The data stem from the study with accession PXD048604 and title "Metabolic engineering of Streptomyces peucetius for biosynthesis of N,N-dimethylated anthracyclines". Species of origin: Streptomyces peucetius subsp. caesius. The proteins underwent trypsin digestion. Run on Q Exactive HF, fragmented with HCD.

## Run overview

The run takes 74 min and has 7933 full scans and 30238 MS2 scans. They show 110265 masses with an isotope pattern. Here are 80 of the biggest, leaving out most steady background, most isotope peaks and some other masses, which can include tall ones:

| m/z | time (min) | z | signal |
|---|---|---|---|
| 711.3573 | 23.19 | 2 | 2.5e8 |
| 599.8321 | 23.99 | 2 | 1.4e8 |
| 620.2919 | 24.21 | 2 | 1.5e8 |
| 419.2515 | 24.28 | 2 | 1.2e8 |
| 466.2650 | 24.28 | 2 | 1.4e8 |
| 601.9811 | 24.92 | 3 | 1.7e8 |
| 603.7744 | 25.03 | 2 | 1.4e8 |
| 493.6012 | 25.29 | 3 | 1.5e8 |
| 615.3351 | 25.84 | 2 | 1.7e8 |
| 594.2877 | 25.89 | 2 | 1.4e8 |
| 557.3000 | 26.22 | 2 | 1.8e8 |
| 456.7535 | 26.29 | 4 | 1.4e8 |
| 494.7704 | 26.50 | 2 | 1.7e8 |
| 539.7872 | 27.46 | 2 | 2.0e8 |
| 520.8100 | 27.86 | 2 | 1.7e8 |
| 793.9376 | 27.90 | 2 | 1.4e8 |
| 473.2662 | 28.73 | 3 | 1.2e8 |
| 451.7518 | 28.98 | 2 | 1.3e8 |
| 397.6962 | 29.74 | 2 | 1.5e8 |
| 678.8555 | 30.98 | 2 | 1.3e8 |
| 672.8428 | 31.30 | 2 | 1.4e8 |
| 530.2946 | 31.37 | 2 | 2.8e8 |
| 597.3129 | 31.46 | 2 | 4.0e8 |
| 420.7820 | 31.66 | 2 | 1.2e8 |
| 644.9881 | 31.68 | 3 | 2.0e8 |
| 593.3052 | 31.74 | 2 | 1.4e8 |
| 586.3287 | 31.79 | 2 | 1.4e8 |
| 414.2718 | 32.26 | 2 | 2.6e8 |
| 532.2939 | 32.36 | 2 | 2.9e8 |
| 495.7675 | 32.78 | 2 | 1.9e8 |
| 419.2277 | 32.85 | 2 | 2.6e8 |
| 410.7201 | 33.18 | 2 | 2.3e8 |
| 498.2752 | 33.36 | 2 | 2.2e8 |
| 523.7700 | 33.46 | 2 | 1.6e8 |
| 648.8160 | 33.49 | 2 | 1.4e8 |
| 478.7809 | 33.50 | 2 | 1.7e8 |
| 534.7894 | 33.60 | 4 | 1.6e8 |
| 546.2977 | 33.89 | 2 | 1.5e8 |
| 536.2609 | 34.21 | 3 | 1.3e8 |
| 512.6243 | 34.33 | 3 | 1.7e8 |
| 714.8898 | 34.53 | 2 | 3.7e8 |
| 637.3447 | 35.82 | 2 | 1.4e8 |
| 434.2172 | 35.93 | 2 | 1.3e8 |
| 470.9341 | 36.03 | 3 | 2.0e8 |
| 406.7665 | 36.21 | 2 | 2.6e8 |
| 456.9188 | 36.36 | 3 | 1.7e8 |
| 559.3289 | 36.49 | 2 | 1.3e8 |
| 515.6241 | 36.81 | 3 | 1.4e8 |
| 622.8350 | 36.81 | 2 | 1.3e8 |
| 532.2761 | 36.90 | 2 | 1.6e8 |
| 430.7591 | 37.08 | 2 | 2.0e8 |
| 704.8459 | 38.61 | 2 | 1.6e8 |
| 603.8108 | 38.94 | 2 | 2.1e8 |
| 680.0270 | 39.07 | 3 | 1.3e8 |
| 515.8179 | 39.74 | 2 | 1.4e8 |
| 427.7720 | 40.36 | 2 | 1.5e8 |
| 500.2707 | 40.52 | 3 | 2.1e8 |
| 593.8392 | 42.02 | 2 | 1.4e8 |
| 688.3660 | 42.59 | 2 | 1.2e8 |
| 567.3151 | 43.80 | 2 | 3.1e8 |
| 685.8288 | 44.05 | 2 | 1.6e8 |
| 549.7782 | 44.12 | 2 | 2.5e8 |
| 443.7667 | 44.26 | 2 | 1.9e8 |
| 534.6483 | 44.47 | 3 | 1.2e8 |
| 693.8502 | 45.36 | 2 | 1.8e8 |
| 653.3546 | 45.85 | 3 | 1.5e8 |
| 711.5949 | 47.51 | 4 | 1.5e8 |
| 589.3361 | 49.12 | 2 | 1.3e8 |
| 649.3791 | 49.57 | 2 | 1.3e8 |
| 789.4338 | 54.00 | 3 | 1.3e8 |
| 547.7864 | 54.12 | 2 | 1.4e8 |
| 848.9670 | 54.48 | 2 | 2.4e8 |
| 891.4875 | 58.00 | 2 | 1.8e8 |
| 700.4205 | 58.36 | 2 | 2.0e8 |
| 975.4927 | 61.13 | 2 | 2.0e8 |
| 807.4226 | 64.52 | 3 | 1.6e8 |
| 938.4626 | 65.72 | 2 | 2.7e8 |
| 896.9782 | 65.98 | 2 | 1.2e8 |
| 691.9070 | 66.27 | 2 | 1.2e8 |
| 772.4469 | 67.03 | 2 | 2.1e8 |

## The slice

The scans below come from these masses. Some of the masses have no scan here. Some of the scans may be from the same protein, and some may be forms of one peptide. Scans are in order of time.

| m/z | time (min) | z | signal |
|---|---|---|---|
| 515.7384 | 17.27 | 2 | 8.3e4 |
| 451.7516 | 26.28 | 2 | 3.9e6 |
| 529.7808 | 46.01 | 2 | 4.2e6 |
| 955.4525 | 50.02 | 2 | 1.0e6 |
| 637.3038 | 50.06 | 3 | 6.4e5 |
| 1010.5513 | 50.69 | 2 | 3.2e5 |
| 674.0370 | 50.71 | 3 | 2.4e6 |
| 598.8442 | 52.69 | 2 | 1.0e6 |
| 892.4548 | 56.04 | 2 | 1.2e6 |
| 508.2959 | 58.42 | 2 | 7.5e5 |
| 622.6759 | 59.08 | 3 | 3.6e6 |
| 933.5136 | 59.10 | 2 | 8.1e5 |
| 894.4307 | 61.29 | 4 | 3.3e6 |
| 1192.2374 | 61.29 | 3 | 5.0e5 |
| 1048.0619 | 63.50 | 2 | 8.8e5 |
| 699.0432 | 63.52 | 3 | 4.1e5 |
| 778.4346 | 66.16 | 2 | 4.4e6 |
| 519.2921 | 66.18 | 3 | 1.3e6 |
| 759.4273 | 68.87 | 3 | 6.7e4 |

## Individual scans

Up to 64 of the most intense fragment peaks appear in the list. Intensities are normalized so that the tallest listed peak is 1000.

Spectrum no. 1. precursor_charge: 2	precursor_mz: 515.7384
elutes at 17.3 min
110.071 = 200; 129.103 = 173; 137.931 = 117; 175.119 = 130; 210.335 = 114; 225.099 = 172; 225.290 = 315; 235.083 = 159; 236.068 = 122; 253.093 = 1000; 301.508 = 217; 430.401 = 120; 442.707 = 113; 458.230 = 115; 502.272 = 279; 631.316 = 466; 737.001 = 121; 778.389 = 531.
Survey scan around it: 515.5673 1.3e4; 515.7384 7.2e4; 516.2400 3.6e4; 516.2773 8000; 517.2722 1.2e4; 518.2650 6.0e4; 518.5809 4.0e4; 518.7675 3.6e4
Candidate sequences:
- DHFEAQGAR (99%)
Explained peaks:
| m/z | ion |
|---|---|
| 110.071 | immonium H |
| 175.119 | y1 |
| 225.099 | a2 |
| 235.083 | b2-H2O |
| 253.093 | b2 |
| 458.230 | y8^2 |
| 502.272 | y5 |
| 631.316 | y6 |
| 778.389 | y7 |

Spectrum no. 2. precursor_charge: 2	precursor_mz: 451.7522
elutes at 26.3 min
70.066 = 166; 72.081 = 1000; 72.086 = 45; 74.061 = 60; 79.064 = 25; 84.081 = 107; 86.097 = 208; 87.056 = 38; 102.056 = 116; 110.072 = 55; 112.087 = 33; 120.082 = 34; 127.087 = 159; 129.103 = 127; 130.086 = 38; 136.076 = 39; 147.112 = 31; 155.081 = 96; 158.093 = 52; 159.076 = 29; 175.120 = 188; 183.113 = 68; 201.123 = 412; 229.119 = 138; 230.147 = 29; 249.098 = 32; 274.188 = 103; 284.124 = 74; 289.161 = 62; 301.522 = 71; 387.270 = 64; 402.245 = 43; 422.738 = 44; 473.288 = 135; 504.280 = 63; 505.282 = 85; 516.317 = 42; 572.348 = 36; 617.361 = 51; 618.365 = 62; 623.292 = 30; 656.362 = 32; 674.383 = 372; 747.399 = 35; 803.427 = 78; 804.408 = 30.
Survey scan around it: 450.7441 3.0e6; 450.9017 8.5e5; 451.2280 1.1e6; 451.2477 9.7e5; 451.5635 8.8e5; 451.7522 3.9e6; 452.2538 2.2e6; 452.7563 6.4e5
Candidate sequences:
- VEGTELVR (99%)
Explained peaks:
| m/z | ion |
|---|---|
| 72.081 | immonium V |
| 74.061 | immonium T |
| 86.097 | immonium L/I |
| 102.056 | immonium E |
| 112.087 | immonium R-NH3 |
| 158.093 | y1-NH3 |
| 159.076 | int GT |
| 175.120 | y1 |
| 201.123 | a2 |
| 229.119 | b2 |
| 274.188 | y2 |
| 387.270 | y3 |
| 516.317 | y4 |
| 617.361 | y5 |
| 674.383 | y6 |
| 803.427 | y7 |

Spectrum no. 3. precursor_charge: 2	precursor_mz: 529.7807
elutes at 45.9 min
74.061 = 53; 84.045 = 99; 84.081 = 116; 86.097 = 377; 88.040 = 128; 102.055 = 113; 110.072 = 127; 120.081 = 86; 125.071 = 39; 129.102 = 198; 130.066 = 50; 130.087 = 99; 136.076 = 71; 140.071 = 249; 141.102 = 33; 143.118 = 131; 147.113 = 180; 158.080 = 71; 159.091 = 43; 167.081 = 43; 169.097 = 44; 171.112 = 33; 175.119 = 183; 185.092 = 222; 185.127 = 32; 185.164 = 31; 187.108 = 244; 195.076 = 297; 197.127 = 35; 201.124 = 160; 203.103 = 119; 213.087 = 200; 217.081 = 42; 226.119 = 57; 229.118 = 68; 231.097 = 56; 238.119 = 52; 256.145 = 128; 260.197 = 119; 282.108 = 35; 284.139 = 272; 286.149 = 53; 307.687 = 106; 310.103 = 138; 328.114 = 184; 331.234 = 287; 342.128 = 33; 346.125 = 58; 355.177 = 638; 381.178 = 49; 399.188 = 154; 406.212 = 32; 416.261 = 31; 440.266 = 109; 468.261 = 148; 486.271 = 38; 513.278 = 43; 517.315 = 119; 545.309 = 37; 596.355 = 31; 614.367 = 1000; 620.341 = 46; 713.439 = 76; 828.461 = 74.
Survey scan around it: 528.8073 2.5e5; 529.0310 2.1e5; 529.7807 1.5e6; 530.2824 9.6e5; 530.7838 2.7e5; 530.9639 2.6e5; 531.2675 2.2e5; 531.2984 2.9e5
Candidate sequences:
- ETDVPWALK (99%)
Explained peaks:
| m/z | ion |
|---|---|
| 74.061 | immonium T |
| 84.045 | immonium E-H2O |
| 84.081 | immonium K-NH3 |
| 86.097 | immonium L/I |
| 88.040 | immonium D |
| 102.055 | a1 |
| 129.102 | y1-H2O |
| 130.087 | y1-NH3 |
| 147.113 | y1 |
| 159.091 | immonium W |
| 203.103 | a2 |
| 213.087 | b2-H2O |
| 231.097 | b2 |
| 260.197 | y2 |
| 307.687 | y5^2 |
| 328.114 | b3-H2O |
| 331.234 | y3 |
| 346.125 | b3 |
| 355.177 | int PWA |
| 468.261 | int PWAL |
| 517.315 | y4 |
| 614.367 | y5 |
| 713.439 | y6 |
| 828.461 | y7 |

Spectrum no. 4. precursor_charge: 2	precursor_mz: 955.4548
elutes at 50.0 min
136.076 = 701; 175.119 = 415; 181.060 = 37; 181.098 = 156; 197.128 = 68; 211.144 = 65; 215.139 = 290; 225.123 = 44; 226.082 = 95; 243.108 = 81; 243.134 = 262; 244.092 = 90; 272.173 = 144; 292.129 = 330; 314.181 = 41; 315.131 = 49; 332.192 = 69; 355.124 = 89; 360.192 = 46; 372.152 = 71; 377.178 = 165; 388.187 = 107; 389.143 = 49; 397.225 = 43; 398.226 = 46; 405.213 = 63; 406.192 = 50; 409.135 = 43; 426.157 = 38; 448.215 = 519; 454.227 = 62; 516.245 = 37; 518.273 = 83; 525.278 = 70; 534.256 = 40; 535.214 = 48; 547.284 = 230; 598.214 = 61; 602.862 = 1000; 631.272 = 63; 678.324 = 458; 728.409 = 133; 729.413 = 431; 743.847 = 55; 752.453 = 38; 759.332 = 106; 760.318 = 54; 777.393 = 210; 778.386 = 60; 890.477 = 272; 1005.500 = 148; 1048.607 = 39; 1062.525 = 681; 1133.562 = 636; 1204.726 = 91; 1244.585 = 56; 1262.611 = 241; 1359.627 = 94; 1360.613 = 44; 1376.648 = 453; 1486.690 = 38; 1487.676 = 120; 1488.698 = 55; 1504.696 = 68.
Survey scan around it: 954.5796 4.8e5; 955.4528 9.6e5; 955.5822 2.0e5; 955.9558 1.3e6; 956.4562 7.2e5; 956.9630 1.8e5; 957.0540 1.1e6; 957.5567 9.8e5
Candidate sequences:
- ELYQNEAGDLVMVASDR (99%)
Explained peaks:
| m/z | ion |
|---|---|
| 136.076 | immonium Y |
| 175.119 | y1 |
| 215.139 | a2 |
| 225.123 | b2-H2O |
| 226.082 | int NE-H2O |
| 243.108 | int QN |
| 243.134 | b2 |
| 244.092 | int NE |
| 292.129 | int YQ |
| 315.131 | int NEA |
| 372.152 | int QNE |
| 377.178 | y3 |
| 388.187 | b3-H2O |
| 405.213 | int LYQ |
| 448.215 | y4 |
| 516.245 | b4-H2O |
| 534.256 | b4 |
| 535.214 | int YQNE |
| 547.284 | y5 |
| 631.272 | b5-NH3 |
| 678.324 | y6 |
| 743.847 | y14-H2O^2 |
| 759.332 | b6-H2O |
| 760.318 | b6-NH3 |
| 777.393 | y7 |
| 890.477 | y8 |
| 1005.500 | y9 |
| 1062.525 | y10 |
| 1133.562 | y11 |
| 1244.585 | y12-H2O |
| 1262.611 | y12 |
| 1359.627 | y13-NH3 |
| 1376.648 | y13 |
| 1486.690 | y14-H2O |
| 1487.676 | y14-NH3 |
| 1504.696 | y14 |

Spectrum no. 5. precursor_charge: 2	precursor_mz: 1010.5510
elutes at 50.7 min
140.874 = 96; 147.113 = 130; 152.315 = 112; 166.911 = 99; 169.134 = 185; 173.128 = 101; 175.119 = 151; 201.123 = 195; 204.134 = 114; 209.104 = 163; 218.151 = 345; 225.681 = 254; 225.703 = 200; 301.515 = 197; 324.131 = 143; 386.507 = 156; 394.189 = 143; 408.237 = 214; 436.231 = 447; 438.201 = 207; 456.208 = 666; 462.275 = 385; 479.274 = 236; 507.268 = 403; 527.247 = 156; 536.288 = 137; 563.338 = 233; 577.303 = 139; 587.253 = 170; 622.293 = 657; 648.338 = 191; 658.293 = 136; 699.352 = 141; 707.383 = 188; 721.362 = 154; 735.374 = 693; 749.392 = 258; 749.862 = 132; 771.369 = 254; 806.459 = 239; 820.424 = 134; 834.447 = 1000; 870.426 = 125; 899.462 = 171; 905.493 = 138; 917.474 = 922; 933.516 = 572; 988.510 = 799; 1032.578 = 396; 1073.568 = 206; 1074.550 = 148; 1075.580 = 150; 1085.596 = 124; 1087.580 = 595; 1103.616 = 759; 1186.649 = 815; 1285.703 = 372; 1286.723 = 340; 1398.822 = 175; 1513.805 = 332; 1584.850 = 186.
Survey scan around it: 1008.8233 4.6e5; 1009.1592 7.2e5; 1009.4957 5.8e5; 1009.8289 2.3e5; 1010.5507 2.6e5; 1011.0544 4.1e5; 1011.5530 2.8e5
Candidate sequences:
- IGQHADLVVVAPATADMLAK (99%)
Explained peaks:
| m/z | ion |
|---|---|
| 147.113 | y1 |
| 201.123 | y2-NH3 |
| 209.104 | int HA |
| 218.151 | y2 |
| 324.131 | int HAD |
| 408.237 | a4 |
| 436.231 | b4 |
| 456.208 | int PATAD |
| 462.275 | y4 |
| 479.274 | a5 |
| 507.268 | b5 |
| 577.303 | y5 |
| 587.253 | int PATADM |
| 622.293 | b6 |
| 648.338 | y6 |
| 707.383 | a7 |
| 735.374 | b7 |
| 749.392 | y7 |
| 820.424 | y8 |
| 834.447 | b8 |
| 899.462 | y9-H2O |
| 917.474 | y9 |
| 933.516 | b9 |
| 988.510 | y10 |
| 1032.578 | b10 |
| 1085.596 | b11-H2O |
| 1087.580 | y11 |
| 1103.616 | b11 |
| 1186.649 | y12 |
| 1285.703 | y13 |
| 1398.822 | y14 |
| 1513.805 | y15 |
| 1584.850 | y16 |

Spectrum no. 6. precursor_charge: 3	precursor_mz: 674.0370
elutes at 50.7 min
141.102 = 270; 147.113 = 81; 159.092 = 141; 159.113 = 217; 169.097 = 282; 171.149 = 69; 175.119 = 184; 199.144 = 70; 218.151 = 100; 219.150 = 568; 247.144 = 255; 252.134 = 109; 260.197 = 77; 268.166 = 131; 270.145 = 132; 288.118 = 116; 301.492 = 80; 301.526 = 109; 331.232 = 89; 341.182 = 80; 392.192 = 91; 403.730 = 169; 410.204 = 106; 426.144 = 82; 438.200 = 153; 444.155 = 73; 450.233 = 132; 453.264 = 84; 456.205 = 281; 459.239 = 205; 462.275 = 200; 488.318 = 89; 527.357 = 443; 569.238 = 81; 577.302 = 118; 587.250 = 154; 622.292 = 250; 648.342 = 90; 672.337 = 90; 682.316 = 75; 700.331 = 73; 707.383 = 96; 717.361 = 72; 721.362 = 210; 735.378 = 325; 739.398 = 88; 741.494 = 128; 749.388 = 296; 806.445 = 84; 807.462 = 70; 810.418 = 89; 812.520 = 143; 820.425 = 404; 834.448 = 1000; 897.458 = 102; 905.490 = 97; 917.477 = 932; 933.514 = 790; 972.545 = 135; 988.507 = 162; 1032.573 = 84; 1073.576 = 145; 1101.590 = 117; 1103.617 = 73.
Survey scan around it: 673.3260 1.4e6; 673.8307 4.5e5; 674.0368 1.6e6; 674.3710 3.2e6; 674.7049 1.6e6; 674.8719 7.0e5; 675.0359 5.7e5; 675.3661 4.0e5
The same neutral mass as scan 5, at another charge and at about the same time. The peaks in common include that scan's y2, y4, y5, y6, y7, y8, y9 and y10.
Candidate sequences:
- IGQHADLVVVAPATADMLAK (99%)
Explained peaks:
| m/z | ion |
|---|---|
| 141.102 | int AP-CO |
| 147.113 | y1 |
| 169.097 | int AP |
| 171.149 | int VV-CO |
| 199.144 | int VV |
| 218.151 | y2 |
| 252.134 | int PAT-H2O |
| 268.166 | int VAP |
| 270.145 | int PAT |
| 288.118 | int TAD |
| 331.232 | y3 |
| 341.182 | int APAT |
| 450.233 | y9-H2O^2 |
| 456.205 | int PATAD |
| 459.239 | y9^2 |
| 462.275 | y4 |
| 577.302 | y5 |
| 587.250 | int PATADM |
| 622.292 | b6 |
| 648.342 | y6 |
| 707.383 | a7 |
| 717.361 | b7-H2O |
| 735.378 | b7 |
| 749.388 | y7 |
| 820.425 | y8 |
| 834.448 | b8 |
| 917.477 | y9 |
| 933.514 | b9 |
| 988.507 | y10 |
| 1032.573 | b10 |
| 1103.617 | b11 |

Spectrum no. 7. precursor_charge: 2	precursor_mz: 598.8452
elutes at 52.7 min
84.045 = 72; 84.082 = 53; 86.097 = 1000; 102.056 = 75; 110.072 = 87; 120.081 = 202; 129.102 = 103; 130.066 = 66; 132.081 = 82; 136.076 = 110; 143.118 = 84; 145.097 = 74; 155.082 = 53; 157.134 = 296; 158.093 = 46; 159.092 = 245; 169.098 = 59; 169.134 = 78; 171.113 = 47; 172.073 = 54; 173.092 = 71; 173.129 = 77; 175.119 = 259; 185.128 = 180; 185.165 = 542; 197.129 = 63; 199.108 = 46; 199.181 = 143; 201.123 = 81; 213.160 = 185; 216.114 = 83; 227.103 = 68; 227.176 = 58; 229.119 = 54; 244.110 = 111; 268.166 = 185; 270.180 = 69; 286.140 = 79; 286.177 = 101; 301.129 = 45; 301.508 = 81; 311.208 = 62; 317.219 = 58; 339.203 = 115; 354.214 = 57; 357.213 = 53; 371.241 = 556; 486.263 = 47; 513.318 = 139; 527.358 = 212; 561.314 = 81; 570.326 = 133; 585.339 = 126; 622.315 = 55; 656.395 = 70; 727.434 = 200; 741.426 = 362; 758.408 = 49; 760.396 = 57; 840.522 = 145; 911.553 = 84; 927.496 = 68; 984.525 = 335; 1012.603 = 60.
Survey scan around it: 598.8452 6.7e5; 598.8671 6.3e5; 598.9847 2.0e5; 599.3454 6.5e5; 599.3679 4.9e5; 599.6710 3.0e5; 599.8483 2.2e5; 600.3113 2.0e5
Candidate sequences:
- LVGWGVVDPVR (99%)
Explained peaks:
| m/z | ion |
|---|---|
| 86.097 | immonium L/I |
| 158.093 | y1-NH3 |
| 159.092 | immonium W |
| 169.134 | int PV-CO |
| 175.119 | y1 |
| 185.165 | a2 |
| 197.129 | int PV |
| 213.160 | b2 |
| 216.114 | int GW-CO |
| 244.110 | int GW |
| 270.180 | b3 |
| 301.129 | int GWG |
| 354.214 | y3-NH3 |
| 371.241 | y3 |
| 486.263 | y4 |
| 585.339 | y5 |
| 741.426 | y7 |
| 927.496 | y8 |
| 984.525 | y9 |
Likely interfering peptide: ALTALAEPLGLK (2+, m/z 598.87): b2 185.128, b3 286.177, y3 317.219, b4 357.213, y5 527.358, y6 656.395, y7 727.434, y8 840.522, y9 911.553, y10 1012.603

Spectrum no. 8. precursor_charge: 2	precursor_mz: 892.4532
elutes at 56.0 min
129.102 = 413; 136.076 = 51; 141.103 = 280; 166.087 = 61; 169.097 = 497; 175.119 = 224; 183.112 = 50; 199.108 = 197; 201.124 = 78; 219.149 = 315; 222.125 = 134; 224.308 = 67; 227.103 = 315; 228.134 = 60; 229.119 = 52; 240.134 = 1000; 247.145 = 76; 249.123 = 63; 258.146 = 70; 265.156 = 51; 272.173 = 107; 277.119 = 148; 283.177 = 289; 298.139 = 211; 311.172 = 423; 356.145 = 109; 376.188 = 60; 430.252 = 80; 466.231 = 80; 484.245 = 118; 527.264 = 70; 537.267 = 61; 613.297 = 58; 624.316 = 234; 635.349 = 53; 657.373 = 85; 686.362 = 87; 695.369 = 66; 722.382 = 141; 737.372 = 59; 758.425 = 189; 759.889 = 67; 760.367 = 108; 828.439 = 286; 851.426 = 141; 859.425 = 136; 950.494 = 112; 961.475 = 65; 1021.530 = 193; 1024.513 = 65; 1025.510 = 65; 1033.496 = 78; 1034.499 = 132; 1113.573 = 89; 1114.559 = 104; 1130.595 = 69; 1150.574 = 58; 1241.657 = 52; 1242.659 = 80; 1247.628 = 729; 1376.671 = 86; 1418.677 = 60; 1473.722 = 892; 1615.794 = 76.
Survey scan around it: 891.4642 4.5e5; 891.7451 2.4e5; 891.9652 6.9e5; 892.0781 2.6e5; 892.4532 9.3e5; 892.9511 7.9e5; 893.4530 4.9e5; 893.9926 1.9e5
Candidate sequences:
- APAAPEPEAVESFLAER (99%)
Explained peaks:
| m/z | ion |
|---|---|
| 141.103 | a2 |
| 169.097 | b2 |
| 175.119 | y1 |
| 199.108 | int PE-CO |
| 201.124 | int VE-CO |
| 222.125 | b3-H2O |
| 227.103 | int PE |
| 229.119 | int VE |
| 240.134 | b3 |
| 283.177 | a4 |
| 298.139 | int APE |
| 311.172 | b4 |
| 356.145 | int EPE |
| 466.231 | int PAAPE |
| 537.267 | b6 |
| 624.316 | y11^2 |
| 635.349 | y5 |
| 722.382 | y6 |
| 737.372 | y13^2 |
| 851.426 | y7 |
| 950.494 | y8 |
| 1021.530 | y9 |
| 1150.574 | y10 |
| 1247.628 | y11 |
| 1376.671 | y12 |
| 1473.722 | y13 |
| 1615.794 | y15 |

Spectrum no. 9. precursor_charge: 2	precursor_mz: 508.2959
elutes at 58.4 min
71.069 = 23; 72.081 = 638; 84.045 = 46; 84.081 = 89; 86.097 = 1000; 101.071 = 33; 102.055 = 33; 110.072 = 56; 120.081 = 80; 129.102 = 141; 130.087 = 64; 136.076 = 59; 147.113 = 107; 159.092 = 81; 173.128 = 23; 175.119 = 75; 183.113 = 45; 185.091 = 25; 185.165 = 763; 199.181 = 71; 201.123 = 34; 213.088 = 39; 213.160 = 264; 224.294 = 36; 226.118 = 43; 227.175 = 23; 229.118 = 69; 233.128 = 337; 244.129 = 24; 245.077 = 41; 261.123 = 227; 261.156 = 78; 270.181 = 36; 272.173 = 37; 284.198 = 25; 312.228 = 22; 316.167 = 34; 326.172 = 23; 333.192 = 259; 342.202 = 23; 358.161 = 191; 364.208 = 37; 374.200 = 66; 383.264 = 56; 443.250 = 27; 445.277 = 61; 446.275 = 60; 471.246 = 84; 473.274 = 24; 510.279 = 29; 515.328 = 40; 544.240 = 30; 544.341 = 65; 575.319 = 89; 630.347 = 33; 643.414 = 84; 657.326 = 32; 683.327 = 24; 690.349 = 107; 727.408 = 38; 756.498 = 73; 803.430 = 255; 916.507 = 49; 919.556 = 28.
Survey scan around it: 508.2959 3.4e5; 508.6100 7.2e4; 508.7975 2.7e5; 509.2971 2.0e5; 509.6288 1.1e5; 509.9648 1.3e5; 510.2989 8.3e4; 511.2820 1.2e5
Candidate sequences:
- VLLDELWK (99%)
Explained peaks:
| m/z | ion |
|---|---|
| 72.081 | immonium V |
| 84.045 | immonium E-H2O |
| 84.081 | immonium K-NH3 |
| 86.097 | immonium L/I |
| 102.055 | immonium E |
| 129.102 | y1-H2O |
| 130.087 | y1-NH3 |
| 147.113 | y1 |
| 159.092 | immonium W |
| 185.165 | a2 |
| 199.181 | int LL-CO |
| 201.123 | int LD-CO |
| 213.160 | b2 |
| 227.175 | int LL |
| 229.118 | int LD |
| 245.077 | int DE |
| 316.167 | y2-NH3 |
| 333.192 | y2 |
| 342.202 | int LLD |
| 358.161 | int LDE |
| 446.275 | y3 |
| 471.246 | int LLDE |
| 544.240 | int DELW |
| 575.319 | y4 |
| 690.349 | y5 |
| 803.430 | y6 |
| 916.507 | y7 |

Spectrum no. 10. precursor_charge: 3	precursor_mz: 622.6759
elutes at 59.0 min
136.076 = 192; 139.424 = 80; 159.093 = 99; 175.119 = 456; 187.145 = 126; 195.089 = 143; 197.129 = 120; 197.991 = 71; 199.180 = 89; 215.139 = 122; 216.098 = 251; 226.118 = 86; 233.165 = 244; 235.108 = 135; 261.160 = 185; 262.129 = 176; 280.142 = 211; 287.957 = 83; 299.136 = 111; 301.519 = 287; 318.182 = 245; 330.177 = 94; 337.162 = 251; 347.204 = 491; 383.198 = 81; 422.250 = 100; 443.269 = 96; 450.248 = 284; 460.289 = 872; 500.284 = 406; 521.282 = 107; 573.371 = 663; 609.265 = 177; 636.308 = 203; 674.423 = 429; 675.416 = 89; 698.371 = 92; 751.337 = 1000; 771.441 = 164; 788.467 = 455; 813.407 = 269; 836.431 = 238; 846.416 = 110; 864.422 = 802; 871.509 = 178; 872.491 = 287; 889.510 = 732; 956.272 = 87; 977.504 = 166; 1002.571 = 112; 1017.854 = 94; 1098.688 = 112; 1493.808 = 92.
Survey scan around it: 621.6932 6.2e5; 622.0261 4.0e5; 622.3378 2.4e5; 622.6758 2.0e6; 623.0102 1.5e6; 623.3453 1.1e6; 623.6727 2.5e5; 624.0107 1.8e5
Candidate sequences:
- AAHGLADDLLTNTLLTAR (99%)
Explained peaks:
| m/z | ion |
|---|---|
| 175.119 | y1 |
| 187.145 | int LT-CO |
| 195.089 | int HG |
| 197.129 | int LT-H2O |
| 215.139 | int LT |
| 216.098 | int TN |
| 262.129 | b3-H2O |
| 280.142 | b3 |
| 330.177 | y3-NH3 |
| 337.162 | b4 |
| 347.204 | y3 |
| 422.250 | a5 |
| 450.248 | b5 |
| 460.289 | y4 |
| 521.282 | b6 |
| 573.371 | y5 |
| 636.308 | b7 |
| 674.423 | y6 |
| 751.337 | b8 |
| 771.441 | y7-NH3 |
| 788.467 | y7 |
| 836.431 | a9 |
| 846.416 | b9-H2O |
| 864.422 | b9 |
| 871.509 | y8-H2O |
| 872.491 | y8-NH3 |
| 889.510 | y8 |
| 977.504 | b10 |

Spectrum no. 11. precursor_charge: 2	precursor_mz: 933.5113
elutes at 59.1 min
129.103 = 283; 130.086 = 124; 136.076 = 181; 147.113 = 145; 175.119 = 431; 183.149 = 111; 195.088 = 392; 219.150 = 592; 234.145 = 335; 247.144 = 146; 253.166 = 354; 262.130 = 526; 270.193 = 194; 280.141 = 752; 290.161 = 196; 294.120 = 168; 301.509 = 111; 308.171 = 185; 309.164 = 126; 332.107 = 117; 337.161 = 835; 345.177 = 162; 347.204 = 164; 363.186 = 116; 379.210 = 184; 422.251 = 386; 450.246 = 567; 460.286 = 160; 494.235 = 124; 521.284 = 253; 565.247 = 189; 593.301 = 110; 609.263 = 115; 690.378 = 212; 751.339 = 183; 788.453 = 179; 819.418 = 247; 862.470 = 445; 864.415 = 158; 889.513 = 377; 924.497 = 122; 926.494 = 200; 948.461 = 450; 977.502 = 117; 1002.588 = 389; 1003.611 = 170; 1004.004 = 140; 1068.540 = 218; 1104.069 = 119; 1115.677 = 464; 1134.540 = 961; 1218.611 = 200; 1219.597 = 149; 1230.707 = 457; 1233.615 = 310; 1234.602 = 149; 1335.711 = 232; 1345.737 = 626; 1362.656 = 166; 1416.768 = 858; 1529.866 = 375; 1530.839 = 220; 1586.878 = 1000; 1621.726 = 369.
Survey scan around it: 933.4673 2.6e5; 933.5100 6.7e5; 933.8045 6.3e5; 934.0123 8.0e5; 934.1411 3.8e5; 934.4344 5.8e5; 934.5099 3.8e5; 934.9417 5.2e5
Same neutral mass as scan 10, at another charge and at about the same time. Recurring here: that scan's b8, b9, b10, y1, y3, y4, y7 and y8.
Candidate sequences:
- AAHGLADDLLTNTLLTAR (99%)
Explained peaks:
| m/z | ion |
|---|---|
| 175.119 | y1 |
| 195.088 | int HG |
| 262.130 | b3-H2O |
| 280.141 | b3 |
| 308.171 | int HGL |
| 337.161 | b4 |
| 347.204 | y3 |
| 379.210 | int AHGL |
| 422.251 | a5 |
| 450.246 | b5 |
| 460.286 | y4 |
| 521.284 | b6 |
| 751.339 | b8 |
| 788.453 | y7 |
| 862.470 | y16^2 |
| 864.415 | b9 |
| 889.513 | y8 |
| 924.497 | precursor-H2O^2 |
| 977.502 | b10 |
| 1002.588 | y9 |
| 1115.677 | y10 |
| 1230.707 | y11 |
| 1345.737 | y12 |
| 1416.768 | y13 |
| 1529.866 | y14 |
| 1586.878 | y15 |
Likely interfering peptide: FVGSDEVWEEATETLR (2+, m/z 934.44): b2 247.144, y6 690.378, y7 819.418, y8 948.461, y9 1134.540, y10 1233.615, y11 1362.656, y14 1621.726

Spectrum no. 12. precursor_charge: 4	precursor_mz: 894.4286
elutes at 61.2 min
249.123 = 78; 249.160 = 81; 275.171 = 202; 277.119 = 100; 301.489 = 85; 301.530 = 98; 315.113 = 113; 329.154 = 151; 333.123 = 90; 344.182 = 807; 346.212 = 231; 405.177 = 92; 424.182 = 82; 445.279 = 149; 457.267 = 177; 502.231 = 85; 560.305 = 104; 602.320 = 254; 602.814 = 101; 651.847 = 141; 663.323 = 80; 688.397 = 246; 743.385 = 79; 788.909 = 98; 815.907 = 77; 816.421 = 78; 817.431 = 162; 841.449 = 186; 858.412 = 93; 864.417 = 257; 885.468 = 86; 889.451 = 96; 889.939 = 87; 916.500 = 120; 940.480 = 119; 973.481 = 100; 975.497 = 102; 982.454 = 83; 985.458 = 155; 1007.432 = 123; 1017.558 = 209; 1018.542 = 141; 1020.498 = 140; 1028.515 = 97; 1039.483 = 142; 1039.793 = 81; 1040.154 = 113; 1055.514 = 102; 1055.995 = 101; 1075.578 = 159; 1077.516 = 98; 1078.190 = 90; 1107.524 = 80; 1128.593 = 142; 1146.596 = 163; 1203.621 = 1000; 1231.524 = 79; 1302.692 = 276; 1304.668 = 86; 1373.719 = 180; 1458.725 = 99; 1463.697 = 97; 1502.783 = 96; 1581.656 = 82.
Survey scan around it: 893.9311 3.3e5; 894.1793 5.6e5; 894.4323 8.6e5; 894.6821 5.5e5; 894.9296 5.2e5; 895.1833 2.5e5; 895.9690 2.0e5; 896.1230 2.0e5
Candidate sequences:
- TLELYEDSRC(cam)PVC(cam)ATFEQAVGETVEKDVAAGK at M+2 (95%)
Explained peaks:
| m/z | ion |
|---|---|
| 249.123 | int TF |
| 275.171 | y3 |
| 277.119 | int FE |
| 315.113 | int C(cam)AT-H2O |
| 333.123 | int C(cam)AT |
| 344.182 | b3 |
| 346.212 | y4 |
| 405.177 | int FEQ |
| 445.279 | y5 |
| 457.267 | b4 |
| 560.305 | y6 |
| 602.320 | y12^2 |
| 651.847 | y13^2 |
| 688.397 | y7 |
| 815.907 | y16^2 |
| 817.431 | y8 |
| 889.451 | y17^2 |
| 916.500 | y9 |
| 975.497 | y19^2 |
| 1017.558 | y10 |
| 1039.483 | y28^3 |
| 1055.514 | y20^2 |
| 1107.524 | b9 |
| 1128.593 | y11-H2O |
| 1146.596 | y11 |
| 1203.621 | y12 |
| 1302.692 | y13 |
| 1373.719 | y14 |
| 1463.697 | b12 |

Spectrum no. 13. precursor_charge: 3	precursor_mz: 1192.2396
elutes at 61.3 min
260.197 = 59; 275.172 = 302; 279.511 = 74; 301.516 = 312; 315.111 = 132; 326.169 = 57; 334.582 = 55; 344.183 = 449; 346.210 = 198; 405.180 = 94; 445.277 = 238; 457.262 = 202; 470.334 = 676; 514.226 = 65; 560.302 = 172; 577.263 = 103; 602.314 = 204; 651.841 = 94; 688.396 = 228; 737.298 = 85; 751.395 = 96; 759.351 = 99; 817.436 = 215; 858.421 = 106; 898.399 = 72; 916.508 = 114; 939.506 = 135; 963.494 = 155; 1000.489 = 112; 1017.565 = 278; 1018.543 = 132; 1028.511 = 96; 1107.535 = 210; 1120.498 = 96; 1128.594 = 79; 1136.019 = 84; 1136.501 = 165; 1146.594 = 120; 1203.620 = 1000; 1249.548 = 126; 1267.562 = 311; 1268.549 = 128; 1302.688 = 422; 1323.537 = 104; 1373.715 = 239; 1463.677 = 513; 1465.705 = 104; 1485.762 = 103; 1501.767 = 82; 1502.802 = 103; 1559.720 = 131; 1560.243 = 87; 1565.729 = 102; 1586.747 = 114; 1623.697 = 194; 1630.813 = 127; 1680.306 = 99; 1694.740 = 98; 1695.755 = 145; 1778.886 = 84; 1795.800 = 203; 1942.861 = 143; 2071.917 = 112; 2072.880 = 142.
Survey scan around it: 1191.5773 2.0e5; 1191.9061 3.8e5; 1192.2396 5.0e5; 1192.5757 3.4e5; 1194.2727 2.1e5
Candidate sequences:
- TLELYEDSRC(cam)PVC(cam)ATFEQAVGETVEKDVAAGK at M+2 (99%)
Explained peaks:
| m/z | ion |
|---|---|
| 275.172 | y3 |
| 326.169 | b3-H2O |
| 344.183 | b3 |
| 346.210 | y4 |
| 445.277 | y5 |
| 457.262 | b4 |
| 560.302 | y6 |
| 602.314 | y12^2 |
| 651.841 | y13^2 |
| 688.396 | y7 |
| 751.395 | y15^2 |
| 817.436 | y8 |
| 898.399 | b15^2 |
| 916.508 | y9 |
| 1017.565 | y10 |
| 1107.535 | b9 |
| 1128.594 | y11-H2O |
| 1136.019 | b19^2 |
| 1146.594 | y11 |
| 1203.620 | y12 |
| 1249.548 | b10-H2O |
| 1267.562 | b10 |
| 1302.688 | y13 |
| 1373.715 | y14 |
| 1463.677 | b12 |
| 1501.767 | y15 |
| 1623.697 | b13 |
| 1630.813 | y16 |
| 1694.740 | b14 |
| 1695.755 | b14 13C |
| 1795.800 | b15 |
| 1942.861 | b16 |
| 2071.917 | b17 |

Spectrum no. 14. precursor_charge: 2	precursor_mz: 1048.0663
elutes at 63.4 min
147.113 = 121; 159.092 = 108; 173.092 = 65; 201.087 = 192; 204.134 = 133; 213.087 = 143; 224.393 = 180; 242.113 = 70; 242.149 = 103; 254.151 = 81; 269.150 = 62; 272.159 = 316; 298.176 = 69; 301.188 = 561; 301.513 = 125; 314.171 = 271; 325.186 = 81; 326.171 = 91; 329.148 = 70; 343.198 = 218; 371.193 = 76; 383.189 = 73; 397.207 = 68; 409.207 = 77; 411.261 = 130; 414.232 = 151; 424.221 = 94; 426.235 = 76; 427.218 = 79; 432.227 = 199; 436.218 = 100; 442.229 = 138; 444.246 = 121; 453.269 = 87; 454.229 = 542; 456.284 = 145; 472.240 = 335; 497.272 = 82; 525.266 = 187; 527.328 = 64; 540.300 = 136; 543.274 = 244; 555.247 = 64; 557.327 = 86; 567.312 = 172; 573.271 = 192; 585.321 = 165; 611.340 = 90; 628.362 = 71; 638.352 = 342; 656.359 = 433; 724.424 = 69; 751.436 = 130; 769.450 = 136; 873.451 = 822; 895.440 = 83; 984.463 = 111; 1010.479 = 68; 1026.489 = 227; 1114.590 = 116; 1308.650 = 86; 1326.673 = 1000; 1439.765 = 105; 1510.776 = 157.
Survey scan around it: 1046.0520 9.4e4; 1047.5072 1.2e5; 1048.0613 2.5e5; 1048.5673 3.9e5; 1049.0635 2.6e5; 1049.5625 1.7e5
Candidate sequences:
- TGLAEIALPDLQPGSSIMPGK (99%)
Explained peaks:
| m/z | ion |
|---|---|
| 147.113 | y1 |
| 173.092 | int AE-CO |
| 201.087 | int AE |
| 204.134 | y2 |
| 213.087 | int PD |
| 242.113 | int PGS |
| 242.149 | int LQ |
| 254.151 | b3-H2O |
| 272.159 | b3 |
| 301.188 | y3 |
| 314.171 | int LAE |
| 325.186 | b4-H2O |
| 326.171 | int LPD |
| 329.148 | int PGSS |
| 343.198 | b4 |
| 371.193 | int GLAE |
| 397.207 | int ALPD |
| 432.227 | y4 |
| 442.229 | int PGSSI |
| 444.246 | a5 |
| 454.229 | b5-H2O |
| 472.240 | b5 |
| 557.327 | a6 |
| 567.312 | b6-H2O |
| 573.271 | int PGSSIM |
| 585.321 | b6 |
| 628.362 | a7 |
| 638.352 | b7-H2O |
| 656.359 | b7 |
| 751.436 | b8-H2O |
| 769.450 | b8 |
| 873.451 | y9 |
| 1114.590 | y11 |
| 1308.650 | y13-H2O |
| 1326.673 | y13 |
| 1439.765 | y14 |

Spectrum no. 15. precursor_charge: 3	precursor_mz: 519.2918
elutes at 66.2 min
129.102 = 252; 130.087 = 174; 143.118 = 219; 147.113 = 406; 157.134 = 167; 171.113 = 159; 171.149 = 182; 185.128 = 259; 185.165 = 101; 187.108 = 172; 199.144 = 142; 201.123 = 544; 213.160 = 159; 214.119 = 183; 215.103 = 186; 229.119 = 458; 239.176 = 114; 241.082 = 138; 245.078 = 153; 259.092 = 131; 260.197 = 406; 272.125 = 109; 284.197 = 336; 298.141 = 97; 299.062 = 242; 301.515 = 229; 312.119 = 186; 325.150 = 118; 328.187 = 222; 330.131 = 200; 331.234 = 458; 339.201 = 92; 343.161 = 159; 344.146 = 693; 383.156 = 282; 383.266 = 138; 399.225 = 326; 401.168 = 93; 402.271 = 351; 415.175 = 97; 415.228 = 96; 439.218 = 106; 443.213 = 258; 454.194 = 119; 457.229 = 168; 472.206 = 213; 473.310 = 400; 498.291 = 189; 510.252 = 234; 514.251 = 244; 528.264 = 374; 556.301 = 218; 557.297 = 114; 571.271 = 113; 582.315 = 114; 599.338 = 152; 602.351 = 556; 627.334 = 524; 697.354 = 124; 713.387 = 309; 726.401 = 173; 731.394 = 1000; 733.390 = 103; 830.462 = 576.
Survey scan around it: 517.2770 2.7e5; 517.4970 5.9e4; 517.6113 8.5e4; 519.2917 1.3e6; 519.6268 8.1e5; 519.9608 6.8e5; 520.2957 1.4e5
Candidate sequences:
- VEDVLAVVEEAAALK (99%)
Explained peaks:
| m/z | ion |
|---|---|
| 129.102 | y1-H2O |
| 130.087 | y1-NH3 |
| 143.118 | int AV-CO |
| 147.113 | y1 |
| 157.134 | int LA-CO |
| 171.113 | int AV |
| 171.149 | int VV-CO |
| 185.128 | int LA |
| 185.165 | int VL-CO |
| 187.108 | int DV-CO |
| 199.144 | int VV |
| 201.123 | a2 |
| 213.160 | int VL |
| 214.119 | int AAA |
| 215.103 | int DV |
| 229.119 | b2 |
| 241.082 | int EE-H2O |
| 245.078 | int ED |
| 259.092 | int EE |
| 260.197 | y2 |
| 272.125 | int EAA |
| 284.197 | int VLA |
| 312.119 | int EEA-H2O |
| 328.187 | int DVL |
| 330.131 | int EEA |
| 331.234 | y3 |
| 343.161 | int EAAA |
| 344.146 | b3 |
| 383.266 | int VLAV |
| 399.225 | int DVLA |
| 401.168 | int EEAA |
| 402.271 | y4 |
| 443.213 | b4 |
| 457.229 | int EDVL |
| 473.310 | y5 |
| 556.301 | b5 |
| 599.338 | a6 |
| 602.351 | y6 |
| 627.334 | b6 |
| 713.387 | y7-H2O |
| 726.401 | b7 |
| 731.394 | y7 |
| 830.462 | y8 |

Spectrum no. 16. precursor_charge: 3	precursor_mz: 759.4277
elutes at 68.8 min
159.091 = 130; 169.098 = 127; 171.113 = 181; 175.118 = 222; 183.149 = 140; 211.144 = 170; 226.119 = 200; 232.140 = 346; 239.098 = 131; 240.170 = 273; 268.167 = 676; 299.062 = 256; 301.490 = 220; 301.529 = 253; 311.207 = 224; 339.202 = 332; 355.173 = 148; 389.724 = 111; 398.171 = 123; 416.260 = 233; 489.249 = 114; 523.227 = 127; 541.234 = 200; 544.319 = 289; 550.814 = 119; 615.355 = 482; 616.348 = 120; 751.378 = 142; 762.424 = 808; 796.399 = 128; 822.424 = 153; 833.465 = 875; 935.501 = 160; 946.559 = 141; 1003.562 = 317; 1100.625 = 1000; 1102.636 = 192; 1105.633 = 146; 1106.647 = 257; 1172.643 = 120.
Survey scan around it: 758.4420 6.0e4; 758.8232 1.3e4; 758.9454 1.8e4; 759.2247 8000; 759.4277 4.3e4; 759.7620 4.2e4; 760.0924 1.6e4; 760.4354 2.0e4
Candidate sequences:
- GIPLPAWADALAPGIAFAQAIGR (99%)
Explained peaks:
| m/z | ion |
|---|---|
| 159.091 | immonium W |
| 169.098 | int PA |
| 171.113 | b2 |
| 175.118 | y1 |
| 183.149 | int IP-CO |
| 211.144 | int IP |
| 226.119 | int APG |
| 232.140 | y2 |
| 240.170 | a3 |
| 268.167 | b3 |
| 339.202 | int LAPG |
| 355.173 | int PAW |
| 416.260 | y4 |
| 544.319 | y5 |
| 550.814 | y11^2 |
| 615.355 | y6 |
| 762.424 | y7 |
| 833.465 | y8 |
| 1003.562 | y10 |
| 1100.625 | y11 |

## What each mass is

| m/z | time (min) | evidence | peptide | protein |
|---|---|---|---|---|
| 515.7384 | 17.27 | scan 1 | DHFEAQGAR | fumC |
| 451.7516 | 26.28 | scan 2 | VEGTELVR | - |
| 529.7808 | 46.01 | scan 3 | ETDVPWALK | lgt |
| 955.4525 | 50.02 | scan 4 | ELYQNEAGDLVMVASDR | - |
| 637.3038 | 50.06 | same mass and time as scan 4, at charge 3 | ELYQNEAGDLVMVASDR | - |
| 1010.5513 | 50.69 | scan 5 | IGQHADLVVVAPATADMLAK | coaBC |
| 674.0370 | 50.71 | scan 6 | IGQHADLVVVAPATADMLAK | coaBC |
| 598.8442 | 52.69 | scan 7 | LVGWGVVDPVR | mycP |
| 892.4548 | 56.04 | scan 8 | APAAPEPEAVESFLAER | - |
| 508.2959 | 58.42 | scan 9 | VLLDELWK | mycP |
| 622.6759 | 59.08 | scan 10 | AAHGLADDLLTNTLLTAR | coaBC |
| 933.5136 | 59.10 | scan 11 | AAHGLADDLLTNTLLTAR | coaBC |
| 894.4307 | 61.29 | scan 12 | TLELYEDSRC(cam)PVC(cam)ATFEQAVGETVEKDVAAGK at M+2 | - |
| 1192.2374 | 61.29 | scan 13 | TLELYEDSRC(cam)PVC(cam)ATFEQAVGETVEKDVAAGK at M+2 | - |
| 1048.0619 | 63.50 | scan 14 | TGLAEIALPDLQPGSSIMPGK | fumC |
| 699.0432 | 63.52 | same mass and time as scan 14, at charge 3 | TGLAEIALPDLQPGSSIMPGK | fumC |
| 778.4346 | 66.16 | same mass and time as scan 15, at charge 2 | VEDVLAVVEEAAALK | - |
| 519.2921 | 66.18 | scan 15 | VEDVLAVVEEAAALK | - |
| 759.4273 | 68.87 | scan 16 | GIPLPAWADALAPGIAFAQAIGR | lgt |

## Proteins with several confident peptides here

- Scans 1 and 14: 2 peptides of Fumarate hydratase class II (fumC, A0ABY6IBB9). These scans cover residues 263-271 and 304-324 of its 467 residues.
- Scans 3 and 16: 2 peptides of Phosphatidylglycerol--prolipoprotein diacylglyceryl transferase (lgt, A0ABY6I3L8). These scans cover residues 119-141 and 154-162 of its 332 residues.
- Scans 5, 6, 10 and 11: 2 peptides of Coenzyme A biosynthesis bifunctional protein CoaBC (coaBC, A0ABY6I5B3). These scans cover residues 82-119 of its 408 residues.
- Scans 7 and 9: 2 peptides of Type VII secretion-associated serine protease mycosin (mycP, A0ABY6IGC5). These scans cover residues 58-65 and 330-340 of its 420 residues.